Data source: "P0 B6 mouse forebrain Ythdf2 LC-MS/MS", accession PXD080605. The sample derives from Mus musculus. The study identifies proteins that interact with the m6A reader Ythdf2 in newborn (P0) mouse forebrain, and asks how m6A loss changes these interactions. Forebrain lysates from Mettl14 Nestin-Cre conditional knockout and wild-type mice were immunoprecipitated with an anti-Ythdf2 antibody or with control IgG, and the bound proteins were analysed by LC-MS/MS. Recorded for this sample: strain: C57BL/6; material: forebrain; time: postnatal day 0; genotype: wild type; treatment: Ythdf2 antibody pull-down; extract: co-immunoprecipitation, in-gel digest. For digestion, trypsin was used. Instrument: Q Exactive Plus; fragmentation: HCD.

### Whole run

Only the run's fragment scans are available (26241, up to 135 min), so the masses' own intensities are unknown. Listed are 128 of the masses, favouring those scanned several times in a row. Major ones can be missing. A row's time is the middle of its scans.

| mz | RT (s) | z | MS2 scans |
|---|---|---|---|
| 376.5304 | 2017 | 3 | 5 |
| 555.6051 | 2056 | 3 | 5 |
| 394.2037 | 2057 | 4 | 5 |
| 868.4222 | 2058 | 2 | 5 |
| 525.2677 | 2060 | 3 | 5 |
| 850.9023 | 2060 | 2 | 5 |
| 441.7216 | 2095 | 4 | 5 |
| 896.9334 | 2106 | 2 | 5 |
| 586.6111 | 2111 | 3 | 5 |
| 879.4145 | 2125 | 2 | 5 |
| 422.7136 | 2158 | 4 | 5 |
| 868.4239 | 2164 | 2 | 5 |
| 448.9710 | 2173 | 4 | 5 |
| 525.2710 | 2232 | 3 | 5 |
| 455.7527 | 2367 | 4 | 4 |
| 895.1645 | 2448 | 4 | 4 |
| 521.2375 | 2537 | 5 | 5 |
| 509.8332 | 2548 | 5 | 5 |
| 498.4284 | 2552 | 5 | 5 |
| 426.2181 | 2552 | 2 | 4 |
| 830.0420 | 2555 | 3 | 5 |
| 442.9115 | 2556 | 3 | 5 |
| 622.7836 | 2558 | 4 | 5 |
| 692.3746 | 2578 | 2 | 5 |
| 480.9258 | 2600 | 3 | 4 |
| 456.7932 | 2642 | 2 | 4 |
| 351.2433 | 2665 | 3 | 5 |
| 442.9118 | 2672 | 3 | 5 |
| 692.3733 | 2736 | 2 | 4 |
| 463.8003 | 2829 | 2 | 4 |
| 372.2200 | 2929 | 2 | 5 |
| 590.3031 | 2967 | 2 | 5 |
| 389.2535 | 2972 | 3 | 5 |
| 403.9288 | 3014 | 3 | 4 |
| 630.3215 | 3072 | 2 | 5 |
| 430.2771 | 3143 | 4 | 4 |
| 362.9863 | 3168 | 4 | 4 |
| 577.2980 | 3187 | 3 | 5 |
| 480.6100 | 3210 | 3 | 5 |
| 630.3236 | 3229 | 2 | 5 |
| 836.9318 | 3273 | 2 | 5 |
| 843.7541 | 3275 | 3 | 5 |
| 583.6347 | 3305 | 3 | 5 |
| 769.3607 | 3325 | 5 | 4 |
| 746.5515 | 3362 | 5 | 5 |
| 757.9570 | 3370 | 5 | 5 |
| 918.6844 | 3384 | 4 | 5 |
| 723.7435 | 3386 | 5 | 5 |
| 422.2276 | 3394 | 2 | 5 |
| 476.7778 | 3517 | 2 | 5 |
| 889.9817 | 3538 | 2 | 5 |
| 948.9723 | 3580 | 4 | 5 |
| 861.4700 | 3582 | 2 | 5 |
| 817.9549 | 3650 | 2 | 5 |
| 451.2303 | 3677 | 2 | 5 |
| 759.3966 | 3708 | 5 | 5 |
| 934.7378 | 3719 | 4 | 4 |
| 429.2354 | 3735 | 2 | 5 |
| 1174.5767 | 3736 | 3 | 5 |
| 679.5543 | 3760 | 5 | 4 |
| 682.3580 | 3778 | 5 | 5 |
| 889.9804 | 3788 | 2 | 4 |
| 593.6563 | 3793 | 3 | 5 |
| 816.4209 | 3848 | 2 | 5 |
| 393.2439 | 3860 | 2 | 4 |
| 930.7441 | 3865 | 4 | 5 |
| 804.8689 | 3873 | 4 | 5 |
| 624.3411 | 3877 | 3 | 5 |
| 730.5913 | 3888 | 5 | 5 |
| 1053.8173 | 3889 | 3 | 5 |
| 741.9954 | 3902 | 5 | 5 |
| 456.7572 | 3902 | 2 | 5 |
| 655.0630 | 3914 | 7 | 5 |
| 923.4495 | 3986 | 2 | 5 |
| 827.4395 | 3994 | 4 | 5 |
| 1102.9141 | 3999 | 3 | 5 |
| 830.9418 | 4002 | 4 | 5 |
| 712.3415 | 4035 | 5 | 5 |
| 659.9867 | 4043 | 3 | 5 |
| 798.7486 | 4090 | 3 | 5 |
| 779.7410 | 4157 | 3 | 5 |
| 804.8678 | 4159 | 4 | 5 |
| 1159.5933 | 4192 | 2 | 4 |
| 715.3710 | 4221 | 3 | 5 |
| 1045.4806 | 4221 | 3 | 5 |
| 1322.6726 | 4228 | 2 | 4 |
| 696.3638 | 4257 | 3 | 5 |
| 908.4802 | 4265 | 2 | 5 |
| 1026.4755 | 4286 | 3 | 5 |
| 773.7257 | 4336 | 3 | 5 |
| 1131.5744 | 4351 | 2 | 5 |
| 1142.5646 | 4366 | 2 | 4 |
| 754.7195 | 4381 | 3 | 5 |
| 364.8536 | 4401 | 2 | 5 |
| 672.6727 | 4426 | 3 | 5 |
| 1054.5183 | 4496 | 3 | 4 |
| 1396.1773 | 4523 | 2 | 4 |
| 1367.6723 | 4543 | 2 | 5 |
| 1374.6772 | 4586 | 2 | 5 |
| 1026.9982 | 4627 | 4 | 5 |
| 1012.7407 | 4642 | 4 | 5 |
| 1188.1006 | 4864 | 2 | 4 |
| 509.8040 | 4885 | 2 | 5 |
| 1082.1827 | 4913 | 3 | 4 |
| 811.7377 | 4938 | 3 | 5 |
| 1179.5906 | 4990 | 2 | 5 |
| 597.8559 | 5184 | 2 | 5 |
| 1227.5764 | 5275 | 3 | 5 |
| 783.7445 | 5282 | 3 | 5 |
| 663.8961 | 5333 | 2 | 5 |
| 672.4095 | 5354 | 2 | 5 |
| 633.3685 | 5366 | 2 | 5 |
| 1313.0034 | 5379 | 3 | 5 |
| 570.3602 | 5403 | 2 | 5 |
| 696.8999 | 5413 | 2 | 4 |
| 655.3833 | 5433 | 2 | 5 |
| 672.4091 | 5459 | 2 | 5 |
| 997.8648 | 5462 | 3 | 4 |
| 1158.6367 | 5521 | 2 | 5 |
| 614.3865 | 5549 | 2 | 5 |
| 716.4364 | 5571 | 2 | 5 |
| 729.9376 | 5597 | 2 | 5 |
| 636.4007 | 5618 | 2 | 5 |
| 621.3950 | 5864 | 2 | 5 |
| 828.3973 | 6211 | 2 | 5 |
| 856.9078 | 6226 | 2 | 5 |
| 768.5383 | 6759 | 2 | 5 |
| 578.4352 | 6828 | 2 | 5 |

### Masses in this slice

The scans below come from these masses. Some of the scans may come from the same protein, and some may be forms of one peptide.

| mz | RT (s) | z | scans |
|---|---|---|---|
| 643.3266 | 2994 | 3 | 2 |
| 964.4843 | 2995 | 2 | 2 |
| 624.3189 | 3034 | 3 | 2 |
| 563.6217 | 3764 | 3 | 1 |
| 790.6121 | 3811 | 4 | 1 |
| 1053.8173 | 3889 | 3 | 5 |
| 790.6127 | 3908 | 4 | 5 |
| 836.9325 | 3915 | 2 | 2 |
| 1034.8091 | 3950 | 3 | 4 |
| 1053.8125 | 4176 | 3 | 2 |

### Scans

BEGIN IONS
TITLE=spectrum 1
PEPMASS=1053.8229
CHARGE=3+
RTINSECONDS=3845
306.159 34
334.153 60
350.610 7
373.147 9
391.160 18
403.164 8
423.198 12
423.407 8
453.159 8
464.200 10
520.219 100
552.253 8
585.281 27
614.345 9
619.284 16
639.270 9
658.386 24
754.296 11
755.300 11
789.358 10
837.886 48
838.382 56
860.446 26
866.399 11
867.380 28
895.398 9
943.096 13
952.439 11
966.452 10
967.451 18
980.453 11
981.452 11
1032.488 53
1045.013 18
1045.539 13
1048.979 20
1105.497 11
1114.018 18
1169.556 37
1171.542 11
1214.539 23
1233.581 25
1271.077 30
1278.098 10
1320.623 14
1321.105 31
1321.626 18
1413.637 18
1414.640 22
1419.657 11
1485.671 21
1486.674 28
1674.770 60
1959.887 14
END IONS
Peptide matches:
1. FWE[Carbamidomethyl]VISDEHGIDPTGSYHGDSDLQLER	strong
Fragment assignments: 306.159: a2 | 334.153: b2 | 373.147: internal WE[Carbamidomethyl] | 423.198: internal HGID | 520.219: b3 | 585.281: y10++ | 619.284: b4 | 658.386: y5 | 789.358: y14++ | 837.886: y15++ | 838.382: y15++ M+1 | 860.446: y7 | 895.398: y16++ | 980.453: y18++ | 1032.488: y9 | 1048.979: y19++ | 1169.556: y10 | 1214.539: y22++ | 1271.077: y23++ | 1320.623: y24++ | 1413.637: y25++ | 1419.657: y12 | 1485.671: b12 | 1486.674: b12 M+1 | 1674.770: y15 | 1959.887: y18

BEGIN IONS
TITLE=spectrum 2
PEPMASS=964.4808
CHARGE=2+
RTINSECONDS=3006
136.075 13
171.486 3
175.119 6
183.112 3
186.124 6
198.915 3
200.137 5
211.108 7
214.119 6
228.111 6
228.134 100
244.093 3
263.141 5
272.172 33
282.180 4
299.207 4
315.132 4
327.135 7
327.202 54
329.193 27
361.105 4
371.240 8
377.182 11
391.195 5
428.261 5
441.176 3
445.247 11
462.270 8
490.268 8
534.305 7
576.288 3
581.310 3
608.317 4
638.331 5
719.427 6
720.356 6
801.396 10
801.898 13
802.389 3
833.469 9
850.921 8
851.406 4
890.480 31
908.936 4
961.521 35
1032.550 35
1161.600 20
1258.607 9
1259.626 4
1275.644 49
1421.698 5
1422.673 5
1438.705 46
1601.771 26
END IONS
Peptide matches:
1. INVYYNEAAGNK[Carbamidomethyl]YVPR	strong
Fragment assignments: 136.075: immonium Y | 175.119: y1 | 186.124: internal NV-CO | 200.137: a2 | 211.108: b2-NH3 | 214.119: internal NV | 228.134: b2 | 244.093: internal NE | 263.141: internal VY | 272.172: y2 | 299.207: a3 | 315.132: internal NEA | 327.135: internal YY | 327.202: b3 | 371.240: y3 | 377.182: internal NVY | 441.176: internal YYN | 462.270: a4 | 490.268: b4 | 534.305: y4 | 581.310: y10++ | 638.331: y11++ | 719.427: y5 | 801.396: y13++ | 801.898: y13++ M+1 | 833.469: y6 | 850.921: y14++ | 890.480: y7 | 961.521: y8 | 1032.550: y9 | 1161.600: y10 | 1258.607: y11-NH3 | 1275.644: y11 | 1421.698: y12-NH3 | 1438.705: y12 | 1601.771: y13

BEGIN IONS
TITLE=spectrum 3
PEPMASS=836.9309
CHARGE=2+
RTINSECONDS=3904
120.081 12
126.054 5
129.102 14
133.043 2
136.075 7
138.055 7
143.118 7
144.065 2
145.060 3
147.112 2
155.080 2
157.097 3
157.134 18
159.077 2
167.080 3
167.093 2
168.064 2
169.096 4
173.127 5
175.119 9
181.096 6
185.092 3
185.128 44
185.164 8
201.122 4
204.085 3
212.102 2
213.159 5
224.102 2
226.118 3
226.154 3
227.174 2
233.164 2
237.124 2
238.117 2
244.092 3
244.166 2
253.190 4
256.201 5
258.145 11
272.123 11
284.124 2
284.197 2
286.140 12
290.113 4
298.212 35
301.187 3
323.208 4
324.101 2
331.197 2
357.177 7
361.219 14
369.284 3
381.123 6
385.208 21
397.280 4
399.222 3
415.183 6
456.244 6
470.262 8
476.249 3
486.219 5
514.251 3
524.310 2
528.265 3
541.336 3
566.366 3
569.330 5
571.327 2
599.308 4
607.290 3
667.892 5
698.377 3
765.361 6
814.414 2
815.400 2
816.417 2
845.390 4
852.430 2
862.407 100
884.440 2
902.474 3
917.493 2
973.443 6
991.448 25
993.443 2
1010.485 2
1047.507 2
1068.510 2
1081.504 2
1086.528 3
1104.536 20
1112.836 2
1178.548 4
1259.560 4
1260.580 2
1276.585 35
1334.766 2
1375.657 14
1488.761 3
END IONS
Peptide matches:
1. AILVD[Carbamidomethyl]LEPGTMDSVR	strong
Fragment assignments: 155.080: internal PG | 157.134: a2 | 159.077: internal GT | 175.119: y1 | 185.128: b2 | 185.164: internal LV-CO | 213.159: internal LV | 227.174: internal IL | 258.145: internal D[Carbamidomethyl]L-CO | 272.123: internal VD[Carbamidomethyl] | 284.124: internal EPG | 286.140: internal D[Carbamidomethyl]L | 298.212: b3 | 361.219: y3 | 369.284: a4 | 385.208: internal LVD[Carbamidomethyl] | 397.280: b4 | 415.183: internal D[Carbamidomethyl]LE | 476.249: y4 | 514.251: internal VD[Carbamidomethyl]LE | 541.336: a5 | 569.330: b5 | 607.290: y5 | 765.361: y7 | 845.390: y8-NH3 | 862.407: y8 | 973.443: y9-H2O | 991.448: y9 | 1086.528: y10-H2O | 1104.536: y10 | 1259.560: y11-NH3 | 1276.585: y11 | 1375.657: y12 | 1488.761: y13

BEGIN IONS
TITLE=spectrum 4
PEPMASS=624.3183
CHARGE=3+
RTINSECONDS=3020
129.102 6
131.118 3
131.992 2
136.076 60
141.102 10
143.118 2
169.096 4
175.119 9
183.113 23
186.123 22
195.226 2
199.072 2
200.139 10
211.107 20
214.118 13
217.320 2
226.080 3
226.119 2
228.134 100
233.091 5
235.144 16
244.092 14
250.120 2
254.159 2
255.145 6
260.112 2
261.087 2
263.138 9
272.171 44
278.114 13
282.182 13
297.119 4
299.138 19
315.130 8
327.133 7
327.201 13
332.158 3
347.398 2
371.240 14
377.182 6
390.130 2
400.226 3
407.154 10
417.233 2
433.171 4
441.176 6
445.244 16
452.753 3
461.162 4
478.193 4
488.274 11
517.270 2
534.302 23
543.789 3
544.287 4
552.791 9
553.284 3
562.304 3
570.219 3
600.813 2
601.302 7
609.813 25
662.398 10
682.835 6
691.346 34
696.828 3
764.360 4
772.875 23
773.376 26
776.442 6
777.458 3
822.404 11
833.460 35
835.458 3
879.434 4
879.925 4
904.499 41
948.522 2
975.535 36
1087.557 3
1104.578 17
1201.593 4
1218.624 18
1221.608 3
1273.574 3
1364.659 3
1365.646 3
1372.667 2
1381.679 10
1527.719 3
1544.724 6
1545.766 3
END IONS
Compared with scan 2, the neutral mass is about 57.01 Da lighter. Shared peaks include that scan's b2, b3, y1, y2, y3 and y4. Shifted by that mass: that scan's y5 to 662.398, y6 to 776.442, y7 to 833.460, y8 to 904.499, y9 to 975.535.
Peptide matches:
1. INVYYNEAAGNKYVPR	very strong
Fragment assignments: 136.076: immonium Y | 175.119: y1 | 186.123: y3++ | 200.139: a2 | 211.107: b2-NH3 | 214.118: internal NV | 226.080: internal NE-H2O | 228.134: b2 | 235.144: internal VY-CO | 244.092: internal NE | 250.120: internal YN-CO | 254.159: y2-H2O | 255.145: y2-NH3 | 263.138: internal VY | 272.171: y2 | 278.114: internal YN | 297.119: internal NEA-H2O | 299.138: internal YY-CO | 315.130: internal NEA | 327.133: internal YY | 327.201: b3 | 371.240: y3 | 377.182: internal NVY | 407.154: internal YNE | 417.233: y7++ | 441.176: internal YYN | 452.753: y8++ | 478.193: internal YNEA | 488.274: y9++ | 517.270: y4-NH3 | 534.302: y4 | 543.789: y10-H2O++ | 552.791: y10++ | 570.219: internal YYNE | 600.813: y11-H2O++ | 601.302: y11-NH3++ | 609.813: y11++ | 662.398: y5 | 682.835: y12-NH3++ | 691.346: y12++ | 764.360: y13-NH3++ | 772.875: y13++ | 773.376: y13++ M+1 | 776.442: y6 | 822.404: y14++ | 833.460: y7 | 879.434: y15++ | 904.499: y8 | 975.535: y9 | 1087.557: y10-NH3 | 1104.578: y10 | 1201.593: y11-NH3 | 1218.624: y11 | 1364.659: y12-NH3 | 1381.679: y12 | 1527.719: y13-NH3

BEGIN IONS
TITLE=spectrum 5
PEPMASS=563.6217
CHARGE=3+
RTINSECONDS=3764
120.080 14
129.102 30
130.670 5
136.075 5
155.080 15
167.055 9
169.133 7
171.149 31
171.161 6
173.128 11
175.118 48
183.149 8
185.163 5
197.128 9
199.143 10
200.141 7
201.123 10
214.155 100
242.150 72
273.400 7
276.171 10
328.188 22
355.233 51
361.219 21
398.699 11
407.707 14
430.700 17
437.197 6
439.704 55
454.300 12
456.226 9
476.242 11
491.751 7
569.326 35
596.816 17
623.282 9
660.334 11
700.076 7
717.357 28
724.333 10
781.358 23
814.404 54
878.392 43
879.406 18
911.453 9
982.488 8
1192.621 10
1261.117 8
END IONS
Relative to scan 3, this peptide measures about 16.00 Da heavier. Shared peaks include that scan's b5, y1, y3 and y4. Moved by the same mass: that scan's y5 to 623.282, y7 to 781.358, y8 to 878.392.
Peptide matches:
1. [Carbamidomethyl]-AILVDLEPGTM[Oxidation]DSVR	moderate
Fragment assignments: 155.080: internal PG | 175.118: y1 | 214.155: a2 | 242.150: b2 | 328.188: internal LVD | 355.233: b3 | 361.219: y3 | 407.707: y8-CH4SO++ | 430.700: y8-H2O++ | 439.704: y8++ | 454.300: b4 | 476.242: y4 | 569.326: b5 | 623.282: y5 | 660.334: y6-CH4SO | 724.333: y6 | 781.358: y7 | 814.404: y8-CH4SO | 878.392: y8

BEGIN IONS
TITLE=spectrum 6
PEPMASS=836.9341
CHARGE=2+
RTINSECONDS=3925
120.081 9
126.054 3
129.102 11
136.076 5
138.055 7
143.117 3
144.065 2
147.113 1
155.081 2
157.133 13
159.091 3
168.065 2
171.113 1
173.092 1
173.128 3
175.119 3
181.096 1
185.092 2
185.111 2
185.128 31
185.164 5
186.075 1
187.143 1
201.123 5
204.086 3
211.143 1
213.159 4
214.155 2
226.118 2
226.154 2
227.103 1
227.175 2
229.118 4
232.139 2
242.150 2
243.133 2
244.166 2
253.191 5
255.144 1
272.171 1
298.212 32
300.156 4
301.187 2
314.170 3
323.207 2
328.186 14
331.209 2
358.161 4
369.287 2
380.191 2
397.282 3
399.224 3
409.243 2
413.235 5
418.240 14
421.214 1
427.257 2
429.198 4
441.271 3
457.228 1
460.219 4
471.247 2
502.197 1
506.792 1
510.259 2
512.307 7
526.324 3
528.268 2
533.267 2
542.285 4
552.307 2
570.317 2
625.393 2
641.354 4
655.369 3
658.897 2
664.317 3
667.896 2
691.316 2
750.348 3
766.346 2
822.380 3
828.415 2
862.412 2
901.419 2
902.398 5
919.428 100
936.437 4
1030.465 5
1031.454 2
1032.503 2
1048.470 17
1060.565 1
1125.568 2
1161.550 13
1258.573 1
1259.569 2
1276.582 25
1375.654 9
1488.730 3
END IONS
Peptide matches: no confident match

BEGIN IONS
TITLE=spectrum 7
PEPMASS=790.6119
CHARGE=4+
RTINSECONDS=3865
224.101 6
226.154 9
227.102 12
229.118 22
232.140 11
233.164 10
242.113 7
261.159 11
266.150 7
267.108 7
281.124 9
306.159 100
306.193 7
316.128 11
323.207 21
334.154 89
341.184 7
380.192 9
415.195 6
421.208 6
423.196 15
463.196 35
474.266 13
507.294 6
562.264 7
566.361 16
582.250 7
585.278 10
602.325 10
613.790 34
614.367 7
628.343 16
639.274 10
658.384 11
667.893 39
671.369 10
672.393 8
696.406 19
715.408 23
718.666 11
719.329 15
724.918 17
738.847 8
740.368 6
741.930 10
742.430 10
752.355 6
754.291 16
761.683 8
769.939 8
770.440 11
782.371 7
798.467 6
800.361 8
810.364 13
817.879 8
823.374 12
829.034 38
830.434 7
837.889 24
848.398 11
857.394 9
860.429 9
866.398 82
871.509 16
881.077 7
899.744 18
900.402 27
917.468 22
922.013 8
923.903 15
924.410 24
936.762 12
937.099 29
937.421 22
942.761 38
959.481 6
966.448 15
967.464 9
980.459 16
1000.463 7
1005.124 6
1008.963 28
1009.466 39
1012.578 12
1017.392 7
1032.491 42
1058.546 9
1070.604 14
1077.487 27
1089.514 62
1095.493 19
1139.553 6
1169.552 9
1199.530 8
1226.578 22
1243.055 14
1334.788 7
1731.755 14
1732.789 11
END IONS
Peptide matches:
1. FWEVISDEHGIDPTGSYHGDSDLQLE[Carbamidomethyl]R	moderate
Fragment assignments: 229.118: internal EV | 267.108: internal EH | 306.159: a2 | 316.128: internal WE | 334.154: b2 | 415.195: internal WEV | 423.196: internal HGID | 463.196: b3 | 474.266: y3 | 562.264: b4 | 602.325: y4 | 613.790: y10++ | 715.408: y5 | 718.666: y19+++ | 761.683: y20+++ | 817.879: y14++ | 829.034: y22+++ | 830.434: y6 | 857.394: y15-H2O++ | 866.398: y15++ | 899.744: y24+++ | 917.468: y7 | 923.903: y16++ | 924.410: y16++ M+1 | 942.761: y25+++ | 980.459: y17++ | 1000.463: y18-NH3++ | 1008.963: y18++ | 1009.466: y18++ M+1 | 1032.491: y8 | 1077.487: y19++ | 1089.514: y9 | 1199.530: y21++ | 1226.578: y10 | 1243.055: y22++

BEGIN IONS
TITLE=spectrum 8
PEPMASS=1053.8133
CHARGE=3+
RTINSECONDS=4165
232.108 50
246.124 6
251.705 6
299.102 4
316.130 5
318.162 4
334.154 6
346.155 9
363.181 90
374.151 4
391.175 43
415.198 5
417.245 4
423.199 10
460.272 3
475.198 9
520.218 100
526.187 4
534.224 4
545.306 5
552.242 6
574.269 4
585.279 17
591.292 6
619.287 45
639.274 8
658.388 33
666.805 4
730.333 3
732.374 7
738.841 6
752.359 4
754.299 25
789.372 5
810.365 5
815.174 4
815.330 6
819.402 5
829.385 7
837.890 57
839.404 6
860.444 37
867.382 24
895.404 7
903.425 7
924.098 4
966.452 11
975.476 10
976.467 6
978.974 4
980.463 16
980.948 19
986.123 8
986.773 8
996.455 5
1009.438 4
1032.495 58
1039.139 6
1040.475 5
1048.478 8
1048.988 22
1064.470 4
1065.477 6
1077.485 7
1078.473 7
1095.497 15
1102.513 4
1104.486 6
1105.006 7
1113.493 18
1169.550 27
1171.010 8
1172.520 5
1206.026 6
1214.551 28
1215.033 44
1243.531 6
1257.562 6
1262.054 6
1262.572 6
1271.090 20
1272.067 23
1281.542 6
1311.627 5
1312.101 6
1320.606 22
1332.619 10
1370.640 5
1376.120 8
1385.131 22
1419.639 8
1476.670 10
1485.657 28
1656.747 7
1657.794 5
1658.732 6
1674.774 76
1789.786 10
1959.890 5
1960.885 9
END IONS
The same precursor as scan 1, but 5 min later. A modification may sit on another residue here, which would move the fragments between the two sites. The peaks in common include scan 1's y15++, y16++, y18, y18++, y19++, y22++, y23++ and y24++.
Peptide matches:
1. [Carbamidomethyl]-FWEVISDEHGIDPTGSYHGDSDLQLER	weak
Fragment assignments: 316.130: internal WE | 363.181: a2 | 391.175: b2 | 415.198: internal WEV | 417.245: y3 | 423.199: internal HGID | 520.218: b3 | 545.306: y4 | 585.279: y10++ | 591.292: a4 | 619.287: b4 | 658.388: y5 | 666.805: y11++ | 730.333: y13-NH3++ | 732.374: b5 | 738.841: y13++ | 789.372: y14++ | 819.402: b6 | 829.385: y15-NH3++ | 837.890: y15++ | 860.444: y7 | 895.404: y16++ | 975.476: y8 | 980.463: y18++ | 1032.495: y9 | 1040.475: y19-NH3++ | 1048.988: y19++ | 1064.470: b18++ | 1104.486: y20-H2O++ | 1105.006: y20-NH3++ | 1113.493: y20++ | 1169.550: y10 | 1171.010: y21++ | 1206.026: y22-NH3++ | 1214.551: y22++ | 1257.562: b10 | 1262.054: y23-H2O++ | 1262.572: y23-NH3++ | 1271.090: y23++ | 1311.627: y24-H2O++ | 1312.101: y24-NH3++ | 1320.606: y24++ | 1332.619: y11 | 1370.640: b11 | 1376.120: y25-H2O++ | 1385.131: y25++ | 1419.639: y12 | 1476.670: y13 | 1485.657: b12 | 1656.747: y15-H2O | 1674.774: y15 | 1789.786: y16 | 1959.890: y18 | 1960.885: y18 M+1

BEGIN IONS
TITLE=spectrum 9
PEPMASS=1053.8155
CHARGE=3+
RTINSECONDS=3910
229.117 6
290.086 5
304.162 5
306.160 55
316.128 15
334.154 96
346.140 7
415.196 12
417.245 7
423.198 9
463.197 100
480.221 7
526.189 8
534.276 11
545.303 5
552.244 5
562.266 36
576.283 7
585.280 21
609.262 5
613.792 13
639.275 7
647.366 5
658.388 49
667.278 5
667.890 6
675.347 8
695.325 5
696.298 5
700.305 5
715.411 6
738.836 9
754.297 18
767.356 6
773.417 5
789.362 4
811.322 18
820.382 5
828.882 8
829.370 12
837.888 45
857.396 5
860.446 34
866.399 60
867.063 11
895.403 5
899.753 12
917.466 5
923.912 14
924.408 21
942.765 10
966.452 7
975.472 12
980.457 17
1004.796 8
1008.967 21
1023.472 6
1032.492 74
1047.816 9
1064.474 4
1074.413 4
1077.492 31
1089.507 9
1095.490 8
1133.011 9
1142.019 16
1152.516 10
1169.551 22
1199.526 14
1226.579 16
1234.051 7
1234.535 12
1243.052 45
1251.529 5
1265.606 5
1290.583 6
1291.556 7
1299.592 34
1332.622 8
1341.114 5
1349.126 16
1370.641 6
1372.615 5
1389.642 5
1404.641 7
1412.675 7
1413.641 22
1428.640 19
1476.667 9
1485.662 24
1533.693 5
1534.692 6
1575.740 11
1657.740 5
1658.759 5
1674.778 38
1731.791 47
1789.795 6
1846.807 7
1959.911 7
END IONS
Peptide matches:
1. FWEVISDEHGIDPTGSYH[Carbamidomethyl]GDSDLQLER	weak
2. FWEVISDEH[Carbamidomethyl]GIDPTGSYHGDSDLQLER	very weak
Positional isomers that this scan does not fully resolve.
Fragment assignments for the leading candidate: 229.117: internal EV | 304.162: y2 | 306.160: a2 | 316.128: internal WE | 334.154: b2 | 415.196: internal WEV | 417.245: y3 | 423.198: internal HGID | 463.197: b3 | 545.303: y4 | 562.266: b4 | 613.792: y10++ | 658.388: y5 | 675.347: b5 | 695.325: y11++ | 700.305: internal PTGSYH[Carbamidomethyl] | 738.836: y12++ | 767.356: y13++ | 773.417: y6 | 857.396: y15-H2O++ | 860.446: y7 | 866.399: y15++ | 899.753: y24+++ | 923.912: y16++ | 924.408: y16++ M+1 | 942.765: y25+++ | 975.472: y8 | 980.457: y17++ | 1004.796: y26+++ | 1008.967: y18++ | 1032.492: y9 | 1047.816: p-H2O+++ | 1064.474: b18++ | 1077.492: y19++ | 1133.011: y20-H2O++ | 1142.019: y20++ | 1199.526: y21++ | 1226.579: y10 | 1234.051: y22-H2O++ | 1234.535: y22-NH3++ | 1243.052: y22++ | 1251.529: b22++ | 1290.583: y23-H2O++ | 1299.592: y23++ | 1349.126: y24++ | 1372.615: y11-NH3 | 1389.642: y11 | 1404.641: y25-H2O++ | 1413.641: y25++ | 1428.640: b12 | 1476.667: y12 | 1533.693: y13 | 1534.692: y13 M+1 | 1731.791: y15 | 1846.807: y16 | 1959.911: y17

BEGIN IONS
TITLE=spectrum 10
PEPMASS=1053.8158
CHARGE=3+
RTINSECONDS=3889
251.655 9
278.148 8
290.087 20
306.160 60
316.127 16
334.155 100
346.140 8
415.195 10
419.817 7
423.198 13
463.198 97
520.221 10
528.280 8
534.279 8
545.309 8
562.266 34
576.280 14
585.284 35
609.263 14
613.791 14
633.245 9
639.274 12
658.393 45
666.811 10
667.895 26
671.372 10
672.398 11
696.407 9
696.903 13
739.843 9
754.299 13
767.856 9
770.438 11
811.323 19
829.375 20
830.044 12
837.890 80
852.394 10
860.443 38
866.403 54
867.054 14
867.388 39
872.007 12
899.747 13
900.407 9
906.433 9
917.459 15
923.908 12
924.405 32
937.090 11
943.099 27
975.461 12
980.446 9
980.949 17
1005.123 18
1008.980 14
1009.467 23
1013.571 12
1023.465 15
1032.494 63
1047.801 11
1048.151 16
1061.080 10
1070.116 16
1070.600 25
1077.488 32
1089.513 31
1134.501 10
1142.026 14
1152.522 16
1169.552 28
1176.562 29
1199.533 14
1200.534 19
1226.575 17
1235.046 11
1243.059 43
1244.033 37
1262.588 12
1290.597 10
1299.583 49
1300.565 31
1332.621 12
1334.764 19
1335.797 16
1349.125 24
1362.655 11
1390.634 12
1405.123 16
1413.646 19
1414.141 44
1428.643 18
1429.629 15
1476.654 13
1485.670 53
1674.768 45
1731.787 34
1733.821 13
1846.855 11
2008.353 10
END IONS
Same precursor as scan 1. A modification may sit on another residue here, which would move the fragments between the two sites. Shared peaks include scan 1's y5, y7, y9, y10, y10++, y15, y15++ and y25++.
Peptide matches:
1. FWEVISDEHGID[Carbamidomethyl]PTGSYHGDSDLQLER	moderate
2. FWEVISDEH[Carbamidomethyl]GIDPTGSYHGDSDLQLER	very weak
Positional isomers that this scan does not fully resolve.
Fragment assignments for the leading candidate: 306.160: a2 | 316.127: internal WE | 334.155: b2 | 415.195: internal WEV | 463.198: b3 | 528.280: y4-NH3 | 545.309: y4 | 562.266: b4 | 576.280: y10-H2O++ | 585.284: y10++ | 658.393: y5 | 666.811: y11++ | 829.375: y15-NH3++ | 837.890: y15++ | 860.443: y7 | 899.747: y24+++ | 923.908: y16++ | 975.461: y8 | 980.446: y17++ | 980.949: y17++ M+1 | 1008.980: y18++ | 1032.494: y9 | 1047.801: p-H2O+++ | 1048.151: p-NH3+++ | 1077.488: y19++ | 1142.026: y20++ | 1152.522: y10-NH3 | 1169.552: y10 | 1199.533: y21++ | 1200.534: b10 | 1243.059: y22++ | 1290.597: y23-H2O++ | 1299.583: y23++ | 1332.621: y11 | 1349.125: y24++ | 1405.123: y25-NH3++ | 1413.646: y25++ | 1414.141: y25++ M+1 | 1428.643: b25++ | 1476.654: y13 | 1485.670: b12 | 1674.768: y15 | 1846.855: y16

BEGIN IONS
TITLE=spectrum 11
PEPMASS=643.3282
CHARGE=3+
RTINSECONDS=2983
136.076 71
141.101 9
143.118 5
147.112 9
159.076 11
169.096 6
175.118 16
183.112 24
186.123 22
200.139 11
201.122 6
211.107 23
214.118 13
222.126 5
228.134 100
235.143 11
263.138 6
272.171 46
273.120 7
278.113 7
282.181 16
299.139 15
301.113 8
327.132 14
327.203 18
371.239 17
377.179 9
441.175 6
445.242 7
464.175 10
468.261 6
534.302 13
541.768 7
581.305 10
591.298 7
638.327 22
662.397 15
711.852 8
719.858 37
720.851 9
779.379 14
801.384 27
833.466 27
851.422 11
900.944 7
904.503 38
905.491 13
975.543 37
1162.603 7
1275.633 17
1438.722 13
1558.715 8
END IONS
Same neutral mass as scan 2, in a different charge state and at about the same time. A modification may sit on another residue here, which would move the fragments between the two sites. The peaks in common include scan 2's y2, y3, y4, y10++, y11, y11++, y12 and y13++.
Peptide matches:
1. INVYYNE[Carbamidomethyl]AAGNKYVPR	strong
Fragment assignments: 136.076: immonium Y | 175.118: y1 | 186.123: y3++ | 200.139: a2 | 211.107: b2-NH3 | 214.118: internal NV | 228.134: b2 | 235.143: internal VY-CO | 263.138: internal VY | 272.171: y2 | 273.120: internal NE[Carbamidomethyl]-CO | 278.113: internal YN | 299.139: internal YY-CO | 301.113: internal NE[Carbamidomethyl] | 327.132: internal YY | 327.203: b3 | 371.239: y3 | 377.179: internal NVY | 441.175: internal YYN | 464.175: internal YNE[Carbamidomethyl] | 534.302: y4 | 581.305: y10++ | 638.327: y11++ | 662.397: y5 | 719.858: y12++ | 779.379: b13++ | 801.384: y13++ | 833.466: y7 | 904.503: y8 | 975.543: y9 | 1275.633: y11 | 1438.722: y12

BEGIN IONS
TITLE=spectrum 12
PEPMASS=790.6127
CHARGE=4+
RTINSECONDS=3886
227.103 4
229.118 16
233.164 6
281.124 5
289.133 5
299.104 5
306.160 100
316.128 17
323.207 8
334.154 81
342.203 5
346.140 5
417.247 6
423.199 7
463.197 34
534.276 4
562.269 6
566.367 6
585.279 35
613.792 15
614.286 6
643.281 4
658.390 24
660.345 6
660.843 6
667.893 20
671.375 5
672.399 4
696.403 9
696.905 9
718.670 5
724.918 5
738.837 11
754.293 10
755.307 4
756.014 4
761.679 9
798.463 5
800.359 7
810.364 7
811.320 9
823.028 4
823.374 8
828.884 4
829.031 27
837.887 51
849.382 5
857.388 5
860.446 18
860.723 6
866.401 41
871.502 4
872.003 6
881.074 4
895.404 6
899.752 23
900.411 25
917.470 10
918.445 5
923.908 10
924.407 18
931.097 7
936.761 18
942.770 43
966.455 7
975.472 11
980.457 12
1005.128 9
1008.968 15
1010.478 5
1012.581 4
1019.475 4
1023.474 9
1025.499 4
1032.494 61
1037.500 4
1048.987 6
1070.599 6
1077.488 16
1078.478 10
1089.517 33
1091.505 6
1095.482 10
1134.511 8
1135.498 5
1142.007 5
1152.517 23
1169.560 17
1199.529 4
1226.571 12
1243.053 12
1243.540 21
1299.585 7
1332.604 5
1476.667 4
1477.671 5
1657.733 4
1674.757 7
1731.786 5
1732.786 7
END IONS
Peptide matches:
1. FWEVISDEHGID[Carbamidomethyl]PTGSYHGDSDLQLER	weak
2. FWEVISDEH[Carbamidomethyl]GIDPTGSYHGDSDLQLER	very weak
3. FWEVISDEHGIDPTGSYH[Carbamidomethyl]GDSDLQLER	very weak
4. FWEVISDE[Carbamidomethyl]HGIDPTGSYHGDSDLQLER	very weak
Positional isomers that this scan does not fully resolve.
Fragment assignments for the leading candidate: 229.118: internal EV | 306.160: a2 | 316.128: internal WE | 334.154: b2 | 342.203: internal EVI | 417.247: y3 | 463.197: b3 | 562.269: b4 | 585.279: y10++ | 643.281: internal PTGSYH | 658.390: y5 | 718.670: y19+++ | 738.837: y13++ | 761.679: y20+++ | 828.884: y15-H2O++ | 829.031: y22+++ | 837.887: y15++ | 860.446: y7 | 899.752: y24+++ | 923.908: y16++ | 924.407: y16++ M+1 | 942.770: y25+++ | 975.472: y8 | 980.457: y17++ | 1008.968: y18++ | 1032.494: y9 | 1077.488: y19++ | 1142.007: y20++ | 1152.517: y10-NH3 | 1169.560: y10 | 1199.529: y21++ | 1243.053: y22++ | 1299.585: y23++ | 1332.604: y11 | 1476.667: y13 | 1477.671: y13 M+1 | 1657.733: y15-NH3 | 1674.757: y15

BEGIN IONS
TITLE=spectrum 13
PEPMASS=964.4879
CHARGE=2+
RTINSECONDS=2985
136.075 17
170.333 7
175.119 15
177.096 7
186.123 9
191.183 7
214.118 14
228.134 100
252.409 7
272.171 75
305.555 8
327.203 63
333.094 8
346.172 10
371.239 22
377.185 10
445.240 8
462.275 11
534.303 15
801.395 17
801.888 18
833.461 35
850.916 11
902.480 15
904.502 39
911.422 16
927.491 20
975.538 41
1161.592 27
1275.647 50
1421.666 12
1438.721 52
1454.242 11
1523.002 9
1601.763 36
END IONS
Same neutral mass as scan 11, at another charge and at about the same time. Recurring here: scan 11's y3, y4, y7, y8, y9, y11, y12 and y13++.
Peptide matches:
1. INVYYNE[Carbamidomethyl]AAGNKYVPR	strong
Fragment assignments: 136.075: immonium Y | 175.119: y1 | 186.123: internal NV-CO | 214.118: internal NV | 228.134: b2 | 272.171: y2 | 327.203: b3 | 371.239: y3 | 377.185: internal NVY | 534.303: y4 | 801.395: y13++ | 833.461: y7 | 850.916: y14++ | 904.502: y8 | 975.538: y9 | 1161.592: y10 | 1275.647: y11 | 1421.666: y12-NH3 | 1438.721: y12 | 1601.763: y13

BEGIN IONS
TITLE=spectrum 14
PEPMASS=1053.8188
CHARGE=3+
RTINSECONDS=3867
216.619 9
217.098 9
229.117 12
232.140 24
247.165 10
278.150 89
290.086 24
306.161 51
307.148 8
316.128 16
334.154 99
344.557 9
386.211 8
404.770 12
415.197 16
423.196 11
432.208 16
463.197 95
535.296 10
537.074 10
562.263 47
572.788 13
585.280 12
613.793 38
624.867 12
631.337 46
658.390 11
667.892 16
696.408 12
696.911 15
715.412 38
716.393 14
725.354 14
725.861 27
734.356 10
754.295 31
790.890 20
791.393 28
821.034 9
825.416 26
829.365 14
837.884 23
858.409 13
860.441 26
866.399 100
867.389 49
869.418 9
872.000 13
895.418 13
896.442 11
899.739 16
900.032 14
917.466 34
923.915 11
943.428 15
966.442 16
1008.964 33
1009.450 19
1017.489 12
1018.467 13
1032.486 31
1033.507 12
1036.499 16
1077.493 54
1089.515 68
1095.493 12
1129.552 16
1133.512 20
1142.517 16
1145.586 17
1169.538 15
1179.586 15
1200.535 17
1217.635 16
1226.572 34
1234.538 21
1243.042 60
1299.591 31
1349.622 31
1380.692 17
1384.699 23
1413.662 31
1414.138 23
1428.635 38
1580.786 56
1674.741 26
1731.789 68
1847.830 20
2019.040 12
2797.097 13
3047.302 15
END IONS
Peptide matches:
1. FWEVISDEHGIDPTGSYHGDSDLQLE[Carbamidomethyl]R	very weak
2. FWEVISDEHGIDPTGSYHGDSD[Carbamidomethyl]LQLER	very weak
3. FWEVISDEHGIDPTGSYHGD[Carbamidomethyl]SDLQLER	very weak
Positional isomers that this scan does not fully resolve.
Fragment assignments for the leading candidate: 229.117: internal EV | 306.161: a2 | 316.128: internal WE | 334.154: b2 | 415.197: internal WEV | 423.196: internal HGID | 463.197: b3 | 562.263: b4 | 613.793: y10++ | 715.412: y5 | 866.399: y15++ | 917.466: y7 | 923.915: y16++ | 1008.964: y18++ | 1032.486: y8 | 1077.493: y19++ | 1089.515: y9 | 1133.512: y20-NH3++ | 1200.535: b10 | 1226.572: y10 | 1234.538: y22-NH3++ | 1243.042: y22++ | 1299.591: y23++ | 1428.635: b12 | 1731.789: y15

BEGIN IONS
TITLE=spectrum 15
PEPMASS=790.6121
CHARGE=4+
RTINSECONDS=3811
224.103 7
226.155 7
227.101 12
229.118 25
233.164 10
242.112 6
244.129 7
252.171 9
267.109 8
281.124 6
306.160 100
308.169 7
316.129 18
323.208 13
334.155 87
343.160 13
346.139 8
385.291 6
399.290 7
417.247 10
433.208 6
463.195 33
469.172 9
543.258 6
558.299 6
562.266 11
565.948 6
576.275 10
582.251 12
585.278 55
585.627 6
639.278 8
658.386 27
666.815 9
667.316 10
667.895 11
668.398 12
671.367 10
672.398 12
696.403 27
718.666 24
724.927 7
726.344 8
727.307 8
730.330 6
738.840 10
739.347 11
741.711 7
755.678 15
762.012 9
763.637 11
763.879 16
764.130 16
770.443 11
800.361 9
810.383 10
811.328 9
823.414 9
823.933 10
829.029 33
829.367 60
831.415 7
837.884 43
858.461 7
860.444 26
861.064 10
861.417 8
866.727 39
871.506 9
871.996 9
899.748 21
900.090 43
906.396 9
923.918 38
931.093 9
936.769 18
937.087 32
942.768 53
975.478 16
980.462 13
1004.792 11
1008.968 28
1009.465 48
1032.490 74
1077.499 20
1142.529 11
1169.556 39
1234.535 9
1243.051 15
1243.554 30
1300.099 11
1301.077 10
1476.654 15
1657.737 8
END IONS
The same neutral mass as scan 1, in a different charge state. A modification may sit on another residue here, which would move the fragments between the two sites. Recurring here: scan 1's b2, y5, y7, y9, y10, y10++ and y15++.
Peptide matches:
1. FWEVISDEHGID[Carbamidomethyl]PTGSYHGDSDLQLER	strong
Fragment assignments: 229.118: internal EV | 267.109: internal EH | 306.160: a2 | 308.169: internal HGI | 316.129: internal WE | 334.155: b2 | 343.160: internal GID[Carbamidomethyl] | 417.247: y3 | 463.195: b3 | 562.266: b4 | 576.275: y10-H2O++ | 585.278: y10++ | 658.386: y5 | 666.815: y11++ | 667.316: y11++ M+1 | 718.666: y19+++ | 730.330: y13-NH3++ | 738.840: y13++ | 739.347: y13++ M+1 | 829.029: y22+++ | 829.367: y15-NH3++ | 837.884: y15++ | 860.444: y7 | 866.727: y23+++ | 899.748: y24+++ | 900.090: y24+++ M+1 | 923.918: y16++ | 942.768: y25+++ | 975.478: y8 | 980.462: y17++ | 1004.792: y26+++ | 1008.968: y18++ | 1009.465: y18++ M+1 | 1032.490: y9 | 1077.499: y19++ | 1169.556: y10 | 1234.535: y22-NH3++ | 1243.051: y22++ | 1243.554: y22++ M+1 | 1476.654: y13 | 1657.737: y15-NH3

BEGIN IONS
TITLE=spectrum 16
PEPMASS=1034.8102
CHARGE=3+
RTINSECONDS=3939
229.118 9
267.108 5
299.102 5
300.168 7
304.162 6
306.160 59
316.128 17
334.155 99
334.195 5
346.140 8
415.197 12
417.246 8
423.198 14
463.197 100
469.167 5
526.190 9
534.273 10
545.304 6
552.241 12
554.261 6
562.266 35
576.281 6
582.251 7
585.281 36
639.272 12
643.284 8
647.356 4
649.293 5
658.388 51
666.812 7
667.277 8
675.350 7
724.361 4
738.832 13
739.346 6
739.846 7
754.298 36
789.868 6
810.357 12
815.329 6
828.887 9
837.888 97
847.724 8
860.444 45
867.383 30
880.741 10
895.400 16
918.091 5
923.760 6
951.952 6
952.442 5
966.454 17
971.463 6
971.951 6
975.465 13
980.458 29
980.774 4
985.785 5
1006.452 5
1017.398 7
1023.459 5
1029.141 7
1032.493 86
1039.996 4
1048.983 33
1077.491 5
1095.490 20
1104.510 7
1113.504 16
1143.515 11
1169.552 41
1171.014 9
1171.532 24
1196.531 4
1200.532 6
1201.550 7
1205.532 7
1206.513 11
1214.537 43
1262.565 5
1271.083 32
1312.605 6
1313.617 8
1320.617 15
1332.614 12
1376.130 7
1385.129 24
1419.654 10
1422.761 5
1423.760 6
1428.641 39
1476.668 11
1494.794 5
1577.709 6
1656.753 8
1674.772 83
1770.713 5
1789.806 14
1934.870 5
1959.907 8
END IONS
Relative to scan 15, the neutral mass is about 57.01 Da lighter. Shared peaks include scan 15's y8, y9, y10, y10++, y11++, y13, y13++ and y15++. Moved by the same mass, divided by the ion's charge: that scan's y16++ to 895.400, y17++ to 951.952, y18++ to 980.458, y19++ to 1048.983, y22++ to 1214.537.
Peptide matches:
1. FWEVISDEHGIDPTGSYHGDSDLQLER	very strong
Fragment assignments: 229.118: internal EV | 267.108: internal EH | 304.162: y2 | 306.160: a2 | 316.128: internal WE | 334.155: b2 | 415.197: internal WEV | 417.246: y3 | 423.198: internal HGID | 463.197: b3 | 469.167: internal SDEH | 534.273: a4 | 545.304: y4 | 562.266: b4 | 576.281: y10-H2O++ | 585.281: y10++ | 643.284: internal PTGSYH | 647.356: a5 | 658.388: y5 | 666.812: y11++ | 675.350: b5 | 738.832: y13++ | 828.887: y15-H2O++ | 837.888: y15++ | 860.444: y7 | 880.741: y24+++ | 895.400: y16++ | 923.760: y25+++ | 951.952: y17++ | 971.951: y18-NH3++ | 975.465: y8 | 980.458: y18++ | 985.785: y26+++ | 1006.452: b8 | 1029.141: p-NH3+++ | 1032.493: y9 | 1048.983: y19++ | 1104.510: y20-H2O++ | 1113.504: y20++ | 1143.515: b9 | 1169.552: y10 | 1171.014: y21++ | 1200.532: b10 | 1205.532: y22-H2O++ | 1214.537: y22++ | 1262.565: y23-NH3++ | 1271.083: y23++ | 1313.617: b11 | 1320.617: y24++ | 1332.614: y11 | 1376.130: y25-H2O++ | 1385.129: y25++ | 1419.654: y12 | 1428.641: b12 | 1476.668: y13 | 1577.709: y14 | 1656.753: y15-H2O | 1674.772: y15 | 1789.806: y16 | 1959.907: y18

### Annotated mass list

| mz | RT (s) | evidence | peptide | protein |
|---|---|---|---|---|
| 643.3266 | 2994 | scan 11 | INVYYNE[Carbamidomethyl]AAGNKYVPR | Tubb2a |
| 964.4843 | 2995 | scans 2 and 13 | INVYYNE[Carbamidomethyl]AAGNKYVPR | Tubb2a |
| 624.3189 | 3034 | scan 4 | INVYYNEAAGNKYVPR | Tubb2a |
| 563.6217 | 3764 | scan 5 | [Carbamidomethyl]-AILVDLEPGTM[Oxidation]DSVR (uncertain) | Tubb2a (or a close relative), if the peptide is right |
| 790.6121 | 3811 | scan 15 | FWEVISDEHGID[Carbamidomethyl]PTGSYHGDSDLQLER | Tubb2a (or a close relative) |
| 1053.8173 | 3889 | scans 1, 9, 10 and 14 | FWE[Carbamidomethyl]VISDEHGIDPTGSYHGDSDLQLER | Tubb2a (or a close relative) |
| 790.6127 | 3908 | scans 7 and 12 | FWEVISDEHGIDPTGSYHGDSDLQLE[Carbamidomethyl]R (uncertain) | Tubb2a (or a close relative), if the peptide is right |
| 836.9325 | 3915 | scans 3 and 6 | AILVD[Carbamidomethyl]LEPGTMDSVR | Tubb2a (or a close relative) |
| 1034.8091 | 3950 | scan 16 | FWEVISDEHGIDPTGSYHGDSDLQLER | Tubb2a (or a close relative) |
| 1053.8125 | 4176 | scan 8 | [Carbamidomethyl]-FWEVISDEHGIDPTGSYHGDSDLQLER (uncertain) | Tubb2a (or a close relative), if the peptide is right |

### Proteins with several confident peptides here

- Scans 1, 2, 3, 4, 10, 11, 13, 15 and 16: 3 peptides of Tubulin beta-2A chain (Tubb2a, Q7TMM9). These scans cover residues 20-77 of its 445 residues. 2 of the peptides could also come from a close relative. Scans 5, 7, 8, 9, 12 and 14 may belong here too.